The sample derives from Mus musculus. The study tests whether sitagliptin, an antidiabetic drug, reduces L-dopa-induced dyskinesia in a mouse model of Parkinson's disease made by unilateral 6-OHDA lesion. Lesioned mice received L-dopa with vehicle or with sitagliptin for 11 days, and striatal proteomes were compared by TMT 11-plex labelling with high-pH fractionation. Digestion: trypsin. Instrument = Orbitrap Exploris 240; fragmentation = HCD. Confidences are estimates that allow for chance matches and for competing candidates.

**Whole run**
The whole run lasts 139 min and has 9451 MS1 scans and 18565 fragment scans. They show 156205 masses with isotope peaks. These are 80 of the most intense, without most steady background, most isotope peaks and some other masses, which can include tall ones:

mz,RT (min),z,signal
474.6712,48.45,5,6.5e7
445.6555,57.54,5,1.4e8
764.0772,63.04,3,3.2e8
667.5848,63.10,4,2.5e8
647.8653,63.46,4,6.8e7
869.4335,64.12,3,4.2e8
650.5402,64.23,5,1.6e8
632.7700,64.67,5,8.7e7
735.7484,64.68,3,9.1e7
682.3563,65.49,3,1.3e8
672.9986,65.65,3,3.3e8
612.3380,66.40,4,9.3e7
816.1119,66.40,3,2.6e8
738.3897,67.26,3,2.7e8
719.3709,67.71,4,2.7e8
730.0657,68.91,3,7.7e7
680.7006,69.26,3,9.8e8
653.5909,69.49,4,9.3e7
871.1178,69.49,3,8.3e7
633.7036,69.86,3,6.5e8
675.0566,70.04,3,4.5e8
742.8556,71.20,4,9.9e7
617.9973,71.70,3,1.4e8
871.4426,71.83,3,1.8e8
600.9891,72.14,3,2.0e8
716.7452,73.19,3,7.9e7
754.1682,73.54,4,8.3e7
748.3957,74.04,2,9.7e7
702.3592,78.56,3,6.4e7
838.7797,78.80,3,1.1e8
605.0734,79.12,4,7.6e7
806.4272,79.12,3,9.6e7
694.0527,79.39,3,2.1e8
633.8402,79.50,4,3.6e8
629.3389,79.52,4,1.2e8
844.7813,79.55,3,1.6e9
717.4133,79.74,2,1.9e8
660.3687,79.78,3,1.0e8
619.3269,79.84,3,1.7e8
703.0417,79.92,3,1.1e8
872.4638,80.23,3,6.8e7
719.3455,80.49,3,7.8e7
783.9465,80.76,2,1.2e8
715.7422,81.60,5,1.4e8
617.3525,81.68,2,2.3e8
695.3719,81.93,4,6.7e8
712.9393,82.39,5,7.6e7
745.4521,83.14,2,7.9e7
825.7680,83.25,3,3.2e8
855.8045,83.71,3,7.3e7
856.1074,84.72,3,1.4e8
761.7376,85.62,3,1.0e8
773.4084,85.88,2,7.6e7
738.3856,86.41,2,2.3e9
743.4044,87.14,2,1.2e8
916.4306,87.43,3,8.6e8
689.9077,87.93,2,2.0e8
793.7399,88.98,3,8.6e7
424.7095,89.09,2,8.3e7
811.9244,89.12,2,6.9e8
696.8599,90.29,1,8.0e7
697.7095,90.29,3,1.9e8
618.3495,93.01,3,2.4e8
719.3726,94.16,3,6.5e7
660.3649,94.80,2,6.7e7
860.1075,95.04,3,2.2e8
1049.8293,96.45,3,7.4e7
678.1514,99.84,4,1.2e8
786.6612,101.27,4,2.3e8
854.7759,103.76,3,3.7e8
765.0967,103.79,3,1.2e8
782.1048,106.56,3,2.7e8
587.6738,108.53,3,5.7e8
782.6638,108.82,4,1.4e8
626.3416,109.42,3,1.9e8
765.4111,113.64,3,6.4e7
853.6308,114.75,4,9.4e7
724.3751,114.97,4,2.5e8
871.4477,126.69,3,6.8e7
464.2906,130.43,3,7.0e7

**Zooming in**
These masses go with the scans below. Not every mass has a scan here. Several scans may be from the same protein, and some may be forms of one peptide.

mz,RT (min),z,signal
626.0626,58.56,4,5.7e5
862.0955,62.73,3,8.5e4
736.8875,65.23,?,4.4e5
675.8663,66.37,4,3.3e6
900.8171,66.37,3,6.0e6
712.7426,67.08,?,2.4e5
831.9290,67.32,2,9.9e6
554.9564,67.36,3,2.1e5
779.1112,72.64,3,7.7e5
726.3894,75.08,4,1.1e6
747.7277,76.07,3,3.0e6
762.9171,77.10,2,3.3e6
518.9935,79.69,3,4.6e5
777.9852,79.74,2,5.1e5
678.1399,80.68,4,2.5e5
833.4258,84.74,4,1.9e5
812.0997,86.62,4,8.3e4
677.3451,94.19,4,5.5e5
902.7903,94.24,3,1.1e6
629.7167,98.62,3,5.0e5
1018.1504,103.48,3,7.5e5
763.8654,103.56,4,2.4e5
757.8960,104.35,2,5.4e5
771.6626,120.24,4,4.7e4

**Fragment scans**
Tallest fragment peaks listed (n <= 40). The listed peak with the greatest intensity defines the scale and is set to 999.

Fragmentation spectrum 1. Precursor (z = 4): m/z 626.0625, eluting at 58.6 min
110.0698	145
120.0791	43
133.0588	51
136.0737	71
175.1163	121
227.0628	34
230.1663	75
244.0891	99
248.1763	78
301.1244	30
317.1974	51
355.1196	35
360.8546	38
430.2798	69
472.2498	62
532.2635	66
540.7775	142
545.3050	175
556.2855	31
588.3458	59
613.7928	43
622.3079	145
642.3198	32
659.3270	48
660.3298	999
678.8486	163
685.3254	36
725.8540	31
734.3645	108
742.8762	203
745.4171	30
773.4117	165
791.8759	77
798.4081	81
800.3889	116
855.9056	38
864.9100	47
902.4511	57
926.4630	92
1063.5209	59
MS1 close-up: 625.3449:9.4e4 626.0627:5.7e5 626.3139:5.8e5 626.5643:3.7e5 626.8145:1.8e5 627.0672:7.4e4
Peak assignments: {"110.0698": "H immonium", "136.0737": "Y immonium", "175.1163": "y1", "230.1663": "tag ion", "244.0891": "internal DQ", "301.1244": "internal YH", "317.1974": "b1", "360.8546": "y8+++", "430.2798": "b2", "472.2498": "y7++", "532.2635": "y8-NH3++", "540.7775": "y8++", "545.3050": "b3", "556.2855": "y4-NH3", "613.7928": "y9-NH3++", "622.3079": "y9++", "642.3198": "b4-H2O", "660.3298": "b4", "678.8486": "y10++", "685.3254": "y5-NH3", "734.3645": "y11-NH3++", "742.8762": "y11++", "745.4171": "a5", "773.4117": "b5", "791.8759": "y12-NH3++", "798.4081": "y6-NH3", "800.3889": "y12++", "855.9056": "y13-H2O++", "864.9100": "y13++", "902.4511": "b6", "926.4630": "y7-NH3", "1063.5209": "y8-NH3"}
Suggested sequence: (tmt)-SIDDLEDQLYHQLEQNRR
Est. probability: 0.99
Lower-ranked matches: none found
From: Tropomyosin 1, alpha (Tpm1, E9Q452)

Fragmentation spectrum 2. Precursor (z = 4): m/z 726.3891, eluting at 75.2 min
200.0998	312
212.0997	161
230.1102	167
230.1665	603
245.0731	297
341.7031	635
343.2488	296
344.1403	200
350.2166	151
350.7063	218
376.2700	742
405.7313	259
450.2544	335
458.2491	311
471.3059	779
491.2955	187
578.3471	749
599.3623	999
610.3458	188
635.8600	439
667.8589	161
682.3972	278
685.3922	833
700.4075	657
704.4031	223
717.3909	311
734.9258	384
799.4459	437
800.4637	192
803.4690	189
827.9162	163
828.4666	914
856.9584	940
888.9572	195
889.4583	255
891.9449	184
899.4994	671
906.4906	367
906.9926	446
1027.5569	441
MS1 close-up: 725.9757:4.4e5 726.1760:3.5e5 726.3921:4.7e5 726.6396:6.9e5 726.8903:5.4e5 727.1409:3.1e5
Peak assignments: {"200.0998": "internal QA", "212.0997": "internal QT-H2O", "230.1102": "internal QT", "230.1665": "tag ion", "245.0731": "internal DE", "343.2488": "b1", "344.1403": "internal VDE", "376.2700": "y1", "471.3059": "b2", "491.2955": "y2", "578.3471": "y8-CH4SO++", "599.3623": "b3", "610.3458": "y8++", "635.8600": "y9-CH4SO++", "667.8589": "y9++", "682.3972": "b4-H2O", "685.3922": "y10-CH4SO++", "700.4075": "b4", "704.4031": "y4", "717.3909": "y10++", "803.4690": "y5", "828.4666": "b5", "856.9584": "y13-CH4SO++", "888.9572": "y13++", "889.4583": "y13++ 13C", "899.4994": "b6", "1027.5569": "b7"}
Suggested sequence: (tmt)-LQQTQAQVDEVVDIM(ox)RVNVDK(tmt)
Est. probability: 0.99
Lower-ranked matches: none found
From: Vesicle-associated membrane protein 2 (Vamp2, P63044)

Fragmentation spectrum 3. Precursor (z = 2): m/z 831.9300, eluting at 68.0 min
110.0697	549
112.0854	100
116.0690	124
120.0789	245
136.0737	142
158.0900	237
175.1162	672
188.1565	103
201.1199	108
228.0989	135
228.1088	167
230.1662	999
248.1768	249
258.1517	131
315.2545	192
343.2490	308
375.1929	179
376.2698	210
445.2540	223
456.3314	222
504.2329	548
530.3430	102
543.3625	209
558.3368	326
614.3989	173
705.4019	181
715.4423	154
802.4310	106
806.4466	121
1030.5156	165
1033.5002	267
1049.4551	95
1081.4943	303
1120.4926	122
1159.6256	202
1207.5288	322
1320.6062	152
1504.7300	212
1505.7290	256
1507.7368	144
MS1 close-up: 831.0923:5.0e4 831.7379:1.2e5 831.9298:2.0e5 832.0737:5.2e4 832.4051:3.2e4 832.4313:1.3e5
Peak assignments: {"112.0854": "R-NH3 immonium", "158.0900": "y1-NH3", "175.1162": "y1", "201.1199": "internal LS", "230.1662": "tag ion", "315.2545": "a1", "343.2490": "b1", "375.1929": "y3", "456.3314": "b2", "504.2329": "y4", "543.3625": "b3", "614.3989": "b4", "715.4423": "b5", "1049.4551": "y9", "1120.4926": "y10", "1159.6256": "b9", "1207.5288": "y11", "1320.6062": "y12"}
Suggested sequence: (tmt)-LLSATDTLDEAER
Est. probability: 0.99
Lower-ranked matches: none found
From: Acetylcholinesterase (Ache, P21836)

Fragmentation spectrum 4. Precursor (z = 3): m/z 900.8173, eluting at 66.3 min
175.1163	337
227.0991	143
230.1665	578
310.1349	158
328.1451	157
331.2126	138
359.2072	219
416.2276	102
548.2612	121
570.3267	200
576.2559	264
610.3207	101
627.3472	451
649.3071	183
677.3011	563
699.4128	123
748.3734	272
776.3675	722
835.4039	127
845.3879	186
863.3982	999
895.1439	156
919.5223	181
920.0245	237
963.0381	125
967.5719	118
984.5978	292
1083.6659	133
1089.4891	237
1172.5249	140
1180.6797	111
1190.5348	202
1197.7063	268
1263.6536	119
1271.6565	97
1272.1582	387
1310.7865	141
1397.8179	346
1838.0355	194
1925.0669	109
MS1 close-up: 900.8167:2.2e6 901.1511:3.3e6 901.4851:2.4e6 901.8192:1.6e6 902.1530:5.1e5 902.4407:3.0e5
Peak assignments: {"175.1163": "y1", "227.0991": "internal PE", "230.1665": "tag ion", "310.1349": "internal PET-H2O", "328.1451": "internal PET", "331.2126": "a1", "359.2072": "b1", "416.2276": "b2", "548.2612": "a3", "570.3267": "y5", "576.2559": "b3", "610.3207": "y6-NH3", "627.3472": "y6", "649.3071": "a4", "677.3011": "b4", "699.4128": "y11++", "748.3734": "a5", "776.3675": "b5", "835.4039": "a6", "845.3879": "b6-H2O", "863.3982": "b6", "895.1439": "precursor-NH3+++", "919.5223": "y15++", "920.0245": "y15++ 13C", "963.0381": "y16++", "967.5719": "y7-NH3", "984.5978": "y7", "1083.6659": "y8", "1089.4891": "b8", "1172.5249": "b9-H2O", "1180.6797": "y9-NH3", "1190.5348": "b9", "1197.7063": "y9", "1263.6536": "b20++", "1310.7865": "y10", "1397.8179": "y11", "1838.0355": "y15", "1925.0669": "y16"}
Suggested sequence: (tmt)-EGC(cam)TVSPETISLNVK(tmt)GPGLQR
Est. probability: 0.99
Lower-ranked matches: none found
From: Dynamin-like GTPase OPA1, mitochondrial (Opa1, P58281)

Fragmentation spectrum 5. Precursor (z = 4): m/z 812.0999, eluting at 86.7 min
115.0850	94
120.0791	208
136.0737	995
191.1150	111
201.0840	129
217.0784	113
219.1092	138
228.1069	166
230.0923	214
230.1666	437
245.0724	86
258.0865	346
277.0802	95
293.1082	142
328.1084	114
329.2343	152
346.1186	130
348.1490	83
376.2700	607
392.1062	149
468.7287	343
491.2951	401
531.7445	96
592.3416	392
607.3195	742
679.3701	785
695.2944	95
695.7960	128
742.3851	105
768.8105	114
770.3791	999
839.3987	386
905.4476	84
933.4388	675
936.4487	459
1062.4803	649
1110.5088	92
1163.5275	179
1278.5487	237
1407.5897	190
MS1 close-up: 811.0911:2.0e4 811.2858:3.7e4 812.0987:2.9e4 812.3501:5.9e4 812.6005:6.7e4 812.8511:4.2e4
Peak assignments: {"120.0791": "F immonium", "136.0737": "Y immonium", "191.1150": "internal AF-CO", "201.0840": "internal AE", "217.0784": "internal TD", "219.1092": "internal AF", "230.0923": "internal PC(cam)-CO", "230.1666": "tag ion", "245.0724": "internal DE", "258.0865": "internal PC(cam)", "277.0802": "internal EM(ox)", "293.1082": "internal YE", "328.1084": "internal ETD-H2O", "329.2343": "b1", "346.1186": "internal ETD", "348.1490": "internal FAE", "376.2700": "y1", "392.1062": "internal DEM(ox)", "468.7287": "y6++", "491.2951": "y2", "592.3416": "y3", "607.3195": "b3", "679.3701": "y4", "742.3851": "a4", "770.3791": "b4", "839.3987": "y5", "905.4476": "a5", "933.4388": "b5", "936.4487": "y6", "1062.4803": "b6", "1110.5088": "y8", "1163.5275": "b7", "1278.5487": "b8", "1407.5897": "b9"}
Suggested sequence: (tmt)-VYDYYETDEM(ox)AFAEYSSPC(cam)STDK(tmt)
Est. probability: 0.99
Lower-ranked matches: none found
From: Murinoglobulin-1 (Mug1, P28665)

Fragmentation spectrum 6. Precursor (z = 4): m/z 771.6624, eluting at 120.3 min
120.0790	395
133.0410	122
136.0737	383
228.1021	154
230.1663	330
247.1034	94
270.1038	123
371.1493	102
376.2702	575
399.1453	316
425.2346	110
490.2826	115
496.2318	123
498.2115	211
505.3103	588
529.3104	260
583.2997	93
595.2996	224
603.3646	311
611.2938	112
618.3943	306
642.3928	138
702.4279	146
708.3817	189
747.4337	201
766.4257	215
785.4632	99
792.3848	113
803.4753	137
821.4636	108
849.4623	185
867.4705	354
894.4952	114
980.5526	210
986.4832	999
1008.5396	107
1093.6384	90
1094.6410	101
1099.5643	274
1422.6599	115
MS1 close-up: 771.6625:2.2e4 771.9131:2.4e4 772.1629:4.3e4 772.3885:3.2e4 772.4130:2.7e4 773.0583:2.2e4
Peak assignments: {"120.0790": "F immonium", "136.0737": "Y immonium", "230.1663": "tag ion", "270.1038": "internal PDG", "376.2702": "y1", "399.1453": "internal PDGE", "490.2826": "b2", "498.2115": "internal PDGEV", "505.3103": "y2", "603.3646": "b3", "611.2938": "internal PDGEVI", "618.3943": "y3", "702.4279": "b4-CH4SO", "747.4337": "y4", "766.4257": "b4", "803.4753": "b5-CH4SO", "849.4623": "b5-H2O", "867.4705": "b5", "894.4952": "y5", "980.5526": "b6", "1008.5396": "y6", "1093.6384": "b7", "1094.6410": "b7 13C"}
Suggested sequence: (tmt)-M(ox)LIYTILPDGEVIADSVNFEIEK(tmt)
Est. probability: 0.99
Lower-ranked matches: none found
From: Murinoglobulin-1 (Mug1, P28665) (or a close relative)

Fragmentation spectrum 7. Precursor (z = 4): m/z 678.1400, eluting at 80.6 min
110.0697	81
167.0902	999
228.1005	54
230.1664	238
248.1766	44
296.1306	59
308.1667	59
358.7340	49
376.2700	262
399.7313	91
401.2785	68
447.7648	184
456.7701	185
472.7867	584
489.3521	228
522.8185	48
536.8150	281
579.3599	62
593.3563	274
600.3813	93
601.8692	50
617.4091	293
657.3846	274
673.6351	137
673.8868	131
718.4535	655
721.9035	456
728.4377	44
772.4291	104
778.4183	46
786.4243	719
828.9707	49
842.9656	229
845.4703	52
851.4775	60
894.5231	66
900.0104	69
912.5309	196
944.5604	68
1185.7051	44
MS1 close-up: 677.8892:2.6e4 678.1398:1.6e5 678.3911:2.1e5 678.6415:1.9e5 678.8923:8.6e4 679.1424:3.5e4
Peak assignments: {"110.0697": "H immonium", "230.1664": "tag ion", "296.1306": "internal H(cam)T", "308.1667": "internal LH(cam)", "358.7340": "b2++", "376.2700": "y1", "447.7648": "y5-H2O++", "456.7701": "y5++", "472.7867": "b4++", "489.3521": "y2", "536.8150": "b5++", "593.3563": "b6++", "600.3813": "y3-NH3", "617.4091": "y3", "657.3846": "b7++", "673.6351": "precursor-H2O++++", "673.8868": "precursor-NH3++++", "718.4535": "y4", "721.9035": "b8++", "786.4243": "b9++", "842.9656": "b10++", "894.5231": "y5-H2O", "912.5309": "y5", "944.5604": "b4", "1185.7051": "b6"}
Suggested sequence: (tmt)-EK(tmt)IDQLQEELLH(cam)TQLK(tmt)
Est. probability: 0.90
Lower-ranked matches: none found
From: Dynamin-like GTPase OPA1, mitochondrial (Opa1, P58281)

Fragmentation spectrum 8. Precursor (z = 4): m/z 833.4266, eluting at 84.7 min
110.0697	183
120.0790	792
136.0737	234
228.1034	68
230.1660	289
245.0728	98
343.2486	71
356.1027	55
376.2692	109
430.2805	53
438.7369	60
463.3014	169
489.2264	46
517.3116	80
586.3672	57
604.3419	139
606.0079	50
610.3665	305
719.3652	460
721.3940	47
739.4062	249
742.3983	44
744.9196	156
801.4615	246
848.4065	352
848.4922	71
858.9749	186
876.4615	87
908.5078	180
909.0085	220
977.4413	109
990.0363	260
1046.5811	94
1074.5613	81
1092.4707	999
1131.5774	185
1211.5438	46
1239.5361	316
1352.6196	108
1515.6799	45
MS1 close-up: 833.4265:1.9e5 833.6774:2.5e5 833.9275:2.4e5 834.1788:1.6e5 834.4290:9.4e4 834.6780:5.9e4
Peak assignments: {"110.0697": "H immonium", "120.0790": "F immonium", "136.0737": "Y immonium", "230.1660": "tag ion", "245.0728": "internal DE", "343.2486": "b1", "376.2692": "y1", "430.2805": "b2", "438.7369": "y5++", "463.3014": "y2", "517.3116": "b3", "586.3672": "internal DIK(tmt)", "604.3419": "b4", "606.0079": "y12+++", "610.3665": "y3", "719.3652": "b5", "721.3940": "y4-H2O", "739.4062": "y4", "744.9196": "y9++", "801.4615": "y10++", "848.4065": "b6", "858.9749": "y11++", "876.4615": "y5", "908.5078": "y12++", "909.0085": "y12++ 13C", "977.4413": "b7", "990.0363": "y13++", "1046.5811": "y14++", "1074.5613": "y7", "1092.4707": "b8", "1131.5774": "y8", "1211.5438": "a9", "1239.5361": "b9", "1352.6196": "b10", "1515.6799": "b11"}
Suggested sequence: (tmt)-LSSSDEEDFLYVDIK(tmt)GPTHEFSK(tmt)
Est. probability: 0.99
Lower-ranked matches: none found
From: Murinoglobulin-1 (Mug1, P28665)

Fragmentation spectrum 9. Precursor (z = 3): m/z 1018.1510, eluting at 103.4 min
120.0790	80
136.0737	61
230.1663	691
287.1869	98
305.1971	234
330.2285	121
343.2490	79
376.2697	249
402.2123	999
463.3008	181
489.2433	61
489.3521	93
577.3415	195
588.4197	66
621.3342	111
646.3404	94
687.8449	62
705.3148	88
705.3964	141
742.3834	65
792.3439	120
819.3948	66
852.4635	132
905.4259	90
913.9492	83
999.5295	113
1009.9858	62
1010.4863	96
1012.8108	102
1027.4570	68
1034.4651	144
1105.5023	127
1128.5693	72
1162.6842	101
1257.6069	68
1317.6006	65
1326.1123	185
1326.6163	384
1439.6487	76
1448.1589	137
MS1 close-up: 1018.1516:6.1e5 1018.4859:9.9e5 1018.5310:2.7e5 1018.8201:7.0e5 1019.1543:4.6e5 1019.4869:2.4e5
Peak assignments: {"120.0790": "F immonium", "136.0737": "Y immonium", "230.1663": "tag ion", "287.1869": "b1", "376.2697": "y1", "402.2123": "b2", "463.3008": "y2", "489.2433": "b3", "577.3415": "y3", "687.8449": "b11++", "705.3148": "b5", "705.3964": "y4", "792.3439": "b6", "852.4635": "y5", "905.4259": "b7", "999.5295": "y6", "1009.9858": "y14++", "1010.4863": "y14++ 13C", "1027.4570": "b16++", "1034.4651": "b8", "1105.5023": "b9", "1128.5693": "y7", "1257.6069": "y8", "1317.6006": "y20-NH3++", "1326.1123": "y20++", "1326.6163": "y20++ 13C"}
Suggested sequence: (tmt)-GN(deam)SSESIEAIREYEEEFFQNSK(tmt)
Est. probability: 0.99
Lower-ranked matches: none found
From: Dynamin-like GTPase OPA1, mitochondrial (Opa1, P58281)

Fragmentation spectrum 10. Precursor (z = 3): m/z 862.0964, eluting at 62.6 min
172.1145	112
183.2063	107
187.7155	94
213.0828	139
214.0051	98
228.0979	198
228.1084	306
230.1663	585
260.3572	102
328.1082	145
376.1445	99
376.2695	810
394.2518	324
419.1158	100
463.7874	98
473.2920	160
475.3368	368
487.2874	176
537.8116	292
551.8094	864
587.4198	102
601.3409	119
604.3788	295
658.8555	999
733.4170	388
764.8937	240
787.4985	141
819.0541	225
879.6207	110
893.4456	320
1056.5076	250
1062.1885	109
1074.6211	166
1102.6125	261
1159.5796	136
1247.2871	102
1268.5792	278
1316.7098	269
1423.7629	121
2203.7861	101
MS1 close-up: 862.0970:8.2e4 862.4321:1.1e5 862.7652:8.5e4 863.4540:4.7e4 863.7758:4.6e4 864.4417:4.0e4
Peak assignments: {"213.0828": "internal DP", "230.1663": "tag ion", "328.1082": "internal DPD", "376.1445": "internal PDY", "376.2695": "y1", "394.2518": "b3++", "419.1158": "internal C(cam)EE", "475.3368": "y2", "487.2874": "b4++", "551.8094": "b5++", "587.4198": "b1", "601.3409": "b6++", "604.3788": "y3", "658.8555": "b7++", "733.4170": "y4", "764.8937": "b9++", "787.4985": "b3", "893.4456": "y5", "1056.5076": "y6", "1074.6211": "a5", "1102.6125": "b5", "1268.5792": "y8", "1316.7098": "b7"}
Suggested sequence: (tmt)-K(tmt)AEWEVDPDYC(cam)EEVK(tmt)
Est. probability: 0.99
Lower-ranked matches: none found
From: Extracellular serine/threonine protein kinase FAM20C (Fam20c, Q5MJS3)

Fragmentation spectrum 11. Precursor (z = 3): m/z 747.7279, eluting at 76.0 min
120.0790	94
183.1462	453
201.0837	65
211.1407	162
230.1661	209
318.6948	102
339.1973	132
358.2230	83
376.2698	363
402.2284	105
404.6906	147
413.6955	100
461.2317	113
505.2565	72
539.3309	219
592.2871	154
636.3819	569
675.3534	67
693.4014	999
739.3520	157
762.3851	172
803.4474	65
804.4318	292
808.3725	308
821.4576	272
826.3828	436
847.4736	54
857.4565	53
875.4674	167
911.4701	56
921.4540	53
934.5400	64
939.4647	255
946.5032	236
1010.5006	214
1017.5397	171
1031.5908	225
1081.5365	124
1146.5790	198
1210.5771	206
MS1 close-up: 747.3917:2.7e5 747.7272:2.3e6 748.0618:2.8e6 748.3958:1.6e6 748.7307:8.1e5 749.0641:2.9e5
Peak assignments: {"120.0790": "F immonium", "183.1462": "internal PI-CO", "201.0837": "internal AE", "211.1407": "internal PI", "230.1661": "tag ion", "318.6948": "y3++", "339.1973": "internal PIQ", "358.2230": "b1", "376.2698": "y1", "505.2565": "b2", "539.3309": "y2", "592.2871": "b3", "636.3819": "y3", "675.3534": "b4-CH4SO", "693.4014": "y4", "739.3520": "b4", "762.3851": "b5-CH4SO", "804.4318": "y5-NH3", "808.3725": "b5-H2O", "821.4576": "y5", "826.3828": "b5", "875.4674": "b6-CH4SO", "911.4701": "a6", "921.4540": "b6-H2O", "934.5400": "y6", "939.4647": "b6", "946.5032": "b7-CH4SO", "1010.5006": "b7", "1017.5397": "b8-CH4SO", "1031.5908": "y7", "1081.5365": "b8", "1146.5790": "b9-CH4SO", "1210.5771": "b9"}
Suggested sequence: (tmt)-QM(ox)SFSLAAEPIQGPYK(tmt)
Est. probability: 0.99
Lower-ranked matches: none found
From: Murinoglobulin-1 (Mug1, P28665) (or a close relative)

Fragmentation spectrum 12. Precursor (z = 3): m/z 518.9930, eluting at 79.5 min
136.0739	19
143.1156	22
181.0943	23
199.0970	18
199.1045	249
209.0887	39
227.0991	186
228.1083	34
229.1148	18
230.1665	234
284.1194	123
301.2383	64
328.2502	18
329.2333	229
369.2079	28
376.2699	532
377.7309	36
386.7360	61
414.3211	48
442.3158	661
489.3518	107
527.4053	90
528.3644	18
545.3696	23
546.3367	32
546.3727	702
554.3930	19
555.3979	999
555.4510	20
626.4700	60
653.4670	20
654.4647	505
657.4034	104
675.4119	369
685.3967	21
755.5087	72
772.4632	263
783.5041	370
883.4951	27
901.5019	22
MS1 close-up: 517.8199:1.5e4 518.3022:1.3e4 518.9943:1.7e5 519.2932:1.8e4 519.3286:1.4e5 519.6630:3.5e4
Peak assignments: {"199.1045": "internal EP-CO", "209.0887": "internal EP-H2O", "227.0991": "internal EP", "229.1148": "internal VE", "230.1665": "tag ion", "284.1194": "internal PEG", "301.2383": "a1", "329.2333": "b1", "376.2699": "y1", "377.7309": "y5-H2O++", "386.7360": "y5++", "414.3211": "a2", "442.3158": "b2", "489.3518": "y2", "527.4053": "a3", "528.3644": "y3-H2O", "546.3727": "y3", "555.3979": "b3", "626.4700": "a4", "654.4647": "b4", "657.4034": "y4-H2O", "675.4119": "y4", "755.5087": "a5", "772.4632": "y5", "783.5041": "b5", "883.4951": "y6-H2O", "901.5019": "y6"}
Suggested sequence: (tmt)-VLIVEPEGIK(tmt)
Est. probability: 0.99
Lower-ranked matches: none found
From: Murinoglobulin-1 (Mug1, P28665) (or a close relative)

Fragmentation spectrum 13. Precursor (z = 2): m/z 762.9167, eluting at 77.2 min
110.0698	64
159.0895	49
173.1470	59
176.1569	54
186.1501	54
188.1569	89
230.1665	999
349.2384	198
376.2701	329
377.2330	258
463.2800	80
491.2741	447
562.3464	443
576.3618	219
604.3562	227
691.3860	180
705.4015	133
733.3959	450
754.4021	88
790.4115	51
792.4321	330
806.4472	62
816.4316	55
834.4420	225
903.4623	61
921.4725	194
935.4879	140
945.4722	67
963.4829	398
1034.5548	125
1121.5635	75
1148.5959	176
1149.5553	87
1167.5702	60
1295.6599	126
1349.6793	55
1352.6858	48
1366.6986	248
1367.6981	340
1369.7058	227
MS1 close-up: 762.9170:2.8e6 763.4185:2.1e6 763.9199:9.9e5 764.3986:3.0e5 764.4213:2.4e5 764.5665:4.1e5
Peak assignments: {"159.0895": "W immonium", "230.1665": "tag ion", "349.2384": "a1", "376.2701": "y1", "377.2330": "b1", "463.2800": "a2", "491.2741": "b2", "562.3464": "y2", "576.3618": "a3", "604.3562": "b3", "691.3860": "y3", "705.4015": "a4", "733.3959": "b4", "754.4021": "precursor-NH3++", "792.4321": "y4", "806.4472": "a5", "816.4316": "b5-H2O", "834.4420": "b5", "903.4623": "y5-H2O", "921.4725": "y5", "935.4879": "a6", "945.4722": "b6-H2O", "963.4829": "b6", "1034.5548": "y6", "1121.5635": "a7", "1148.5959": "y7", "1149.5553": "b7"}
Suggested sequence: (tmt)-FNLETEWK(tmt)
Est. probability: 0.99
Lower-ranked matches: none found
From: Dynamin-like GTPase OPA1, mitochondrial (Opa1, P58281)

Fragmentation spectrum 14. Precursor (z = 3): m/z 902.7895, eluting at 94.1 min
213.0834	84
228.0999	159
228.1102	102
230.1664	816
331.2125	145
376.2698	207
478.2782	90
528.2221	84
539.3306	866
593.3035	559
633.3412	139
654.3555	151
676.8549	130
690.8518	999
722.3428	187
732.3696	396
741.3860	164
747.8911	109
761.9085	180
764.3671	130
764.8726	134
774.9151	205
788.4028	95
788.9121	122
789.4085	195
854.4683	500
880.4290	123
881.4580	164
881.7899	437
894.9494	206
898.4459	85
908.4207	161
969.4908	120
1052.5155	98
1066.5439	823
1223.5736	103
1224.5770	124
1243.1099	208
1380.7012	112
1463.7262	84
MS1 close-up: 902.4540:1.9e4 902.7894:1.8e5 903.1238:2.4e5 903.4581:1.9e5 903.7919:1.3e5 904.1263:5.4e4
Peak assignments: {"213.0834": "internal PD", "230.1664": "tag ion", "331.2125": "b1", "376.2698": "y1", "478.2782": "b2", "528.2221": "internal PDLSD", "539.3306": "y2", "593.3035": "b3", "633.3412": "b6++", "654.3555": "y3", "690.8518": "b7++", "722.3428": "b4", "741.3860": "y4", "764.3671": "b8++", "764.8726": "b8++ 13C", "788.4028": "internal DEWK(tmt)", "854.4683": "y5", "880.4290": "a5", "881.4580": "precursor-CH4SO+++", "881.7899": "precursor-CH4SO+++ 13C", "908.4207": "b5", "969.4908": "y6", "1066.5439": "y7", "1380.7012": "b7", "1463.7262": "b8-CH4SO"}
Suggested sequence: (tmt)-TFDEWK(tmt)DM(ox)IPDLSDYK(tmt)
Est. probability: 0.99
Lower-ranked matches: none found
From: Dynamin-like GTPase OPA1, mitochondrial (Opa1, P58281)

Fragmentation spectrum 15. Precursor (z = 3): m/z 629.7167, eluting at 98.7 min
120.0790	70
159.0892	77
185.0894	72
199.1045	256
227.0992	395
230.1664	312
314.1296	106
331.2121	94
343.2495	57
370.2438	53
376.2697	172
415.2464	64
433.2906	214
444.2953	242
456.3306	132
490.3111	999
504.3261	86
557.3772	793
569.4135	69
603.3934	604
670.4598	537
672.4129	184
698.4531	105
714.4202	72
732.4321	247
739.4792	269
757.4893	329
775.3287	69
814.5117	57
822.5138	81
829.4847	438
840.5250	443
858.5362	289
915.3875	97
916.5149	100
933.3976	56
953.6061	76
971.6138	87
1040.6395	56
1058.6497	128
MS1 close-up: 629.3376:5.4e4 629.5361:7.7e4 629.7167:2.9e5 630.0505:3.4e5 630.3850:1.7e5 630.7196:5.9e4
Peak assignments: {"185.0894": "internal SP", "199.1045": "internal PE-CO", "227.0992": "internal PE", "230.1664": "tag ion", "314.1296": "internal SPE", "331.2121": "b1", "376.2697": "y1", "415.2464": "y6++", "433.2906": "y2", "444.2953": "b2", "490.3111": "y3", "557.3772": "b3", "603.3934": "y4", "670.4598": "b4", "714.4202": "y5-H2O", "732.4321": "y5", "739.4792": "b5-H2O", "757.4893": "b5", "829.4847": "y6", "840.5250": "b6-H2O", "858.5362": "b6", "916.5149": "y7", "953.6061": "b7-H2O", "971.6138": "b7", "1040.6395": "b8-H2O", "1058.6497": "b8"}
Suggested sequence: (tmt)-TLLLSTLSPELGGK(tmt)
Est. probability: 0.99
Lower-ranked matches: none found
From: Myelin-associated glycoprotein (Mag, P20917)

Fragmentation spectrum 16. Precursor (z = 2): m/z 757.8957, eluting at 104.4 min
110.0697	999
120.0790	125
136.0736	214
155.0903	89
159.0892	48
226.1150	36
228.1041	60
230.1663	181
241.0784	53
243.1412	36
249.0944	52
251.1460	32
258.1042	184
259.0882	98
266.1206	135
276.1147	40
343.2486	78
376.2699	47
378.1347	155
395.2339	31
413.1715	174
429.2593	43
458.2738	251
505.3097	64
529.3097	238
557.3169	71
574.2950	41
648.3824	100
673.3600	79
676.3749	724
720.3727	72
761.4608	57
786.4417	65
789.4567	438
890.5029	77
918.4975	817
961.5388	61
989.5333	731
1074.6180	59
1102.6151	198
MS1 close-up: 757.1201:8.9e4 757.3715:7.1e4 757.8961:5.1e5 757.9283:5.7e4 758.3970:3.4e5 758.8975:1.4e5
Peak assignments: {"110.0697": "H immonium", "120.0790": "F immonium", "230.1663": "tag ion", "251.1460": "internal LH", "258.1042": "y2-H2O", "259.0882": "y2-NH3", "266.1206": "internal HQ", "276.1147": "y2", "343.2486": "b1", "413.1715": "y3", "458.2738": "b2", "529.3097": "b3", "648.3824": "a4", "676.3749": "b4", "761.4608": "a5", "789.4567": "b5", "890.5029": "a6", "918.4975": "b6", "961.5388": "a7", "989.5333": "b7", "1074.6180": "a8", "1102.6151": "b8"}
Suggested sequence: (tmt)-LDAFIEALHQE
Est. probability: 0.99
Lower-ranked matches: none found
From: Dynamin-like GTPase OPA1, mitochondrial (Opa1, P58281)

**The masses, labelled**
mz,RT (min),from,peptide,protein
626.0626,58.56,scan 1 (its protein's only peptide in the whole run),(tmt)-SIDDLEDQLYHQLEQNRR,Tpm1 (rests on one peptide)
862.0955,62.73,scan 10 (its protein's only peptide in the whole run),(tmt)-K(tmt)AEWEVDPDYC(cam)EEVK(tmt),Fam20c (rests on one peptide)
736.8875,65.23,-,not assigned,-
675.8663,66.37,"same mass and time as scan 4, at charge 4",(tmt)-EGC(cam)TVSPETISLNVK(tmt)GPGLQR,Opa1
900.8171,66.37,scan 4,(tmt)-EGC(cam)TVSPETISLNVK(tmt)GPGLQR,Opa1
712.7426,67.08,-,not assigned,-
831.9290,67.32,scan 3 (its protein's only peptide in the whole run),(tmt)-LLSATDTLDEAER,Ache (rests on one peptide)
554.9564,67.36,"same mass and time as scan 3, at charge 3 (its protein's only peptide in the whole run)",(tmt)-LLSATDTLDEAER,Ache (rests on one peptide)
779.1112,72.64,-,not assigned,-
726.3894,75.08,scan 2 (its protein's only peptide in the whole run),(tmt)-LQQTQAQVDEVVDIM(ox)RVNVDK(tmt),Vamp2 (rests on one peptide)
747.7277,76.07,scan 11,(tmt)-QM(ox)SFSLAAEPIQGPYK(tmt),Mug1 (or a close relative)
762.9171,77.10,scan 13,(tmt)-FNLETEWK(tmt),Opa1
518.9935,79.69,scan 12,(tmt)-VLIVEPEGIK(tmt),Mug1 (or a close relative)
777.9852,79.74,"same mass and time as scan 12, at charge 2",(tmt)-VLIVEPEGIK(tmt),Mug1 (or a close relative)
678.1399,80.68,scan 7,(tmt)-EK(tmt)IDQLQEELLH(cam)TQLK(tmt),Opa1
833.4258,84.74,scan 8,(tmt)-LSSSDEEDFLYVDIK(tmt)GPTHEFSK(tmt),Mug1
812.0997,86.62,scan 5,(tmt)-VYDYYETDEM(ox)AFAEYSSPC(cam)STDK(tmt),Mug1
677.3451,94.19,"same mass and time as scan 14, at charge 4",(tmt)-TFDEWK(tmt)DM(ox)IPDLSDYK(tmt),Opa1
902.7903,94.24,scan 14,(tmt)-TFDEWK(tmt)DM(ox)IPDLSDYK(tmt),Opa1
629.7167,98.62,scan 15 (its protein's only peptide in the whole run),(tmt)-TLLLSTLSPELGGK(tmt),Mag (rests on one peptide)
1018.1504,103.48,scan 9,(tmt)-GN(deam)SSESIEAIREYEEEFFQNSK(tmt),Opa1
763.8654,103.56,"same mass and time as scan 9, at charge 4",(tmt)-GN(deam)SSESIEAIREYEEEFFQNSK(tmt),Opa1
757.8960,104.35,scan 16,(tmt)-LDAFIEALHQE,Opa1
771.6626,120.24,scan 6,(tmt)-M(ox)LIYTILPDGEVIADSVNFEIEK(tmt),Mug1 (or a close relative)

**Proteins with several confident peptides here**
- Scans 4, 7, 9, 13, 14 and 16: 6 peptides of Dynamin-like GTPase OPA1, mitochondrial (Opa1, P58281). These scans cover residues 118-133, 213-228, 373-393, 506-527, 572-579 and 949-959 of its 960 residues.
- Scans 5, 6, 8, 11 and 12: 5 peptides of Murinoglobulin-1 (Mug1, P28665). These scans cover residues 94-116, 189-204, 532-554, 904-913 and 1451-1473 of its 1476 residues. 3 of the peptides could also come from a close relative.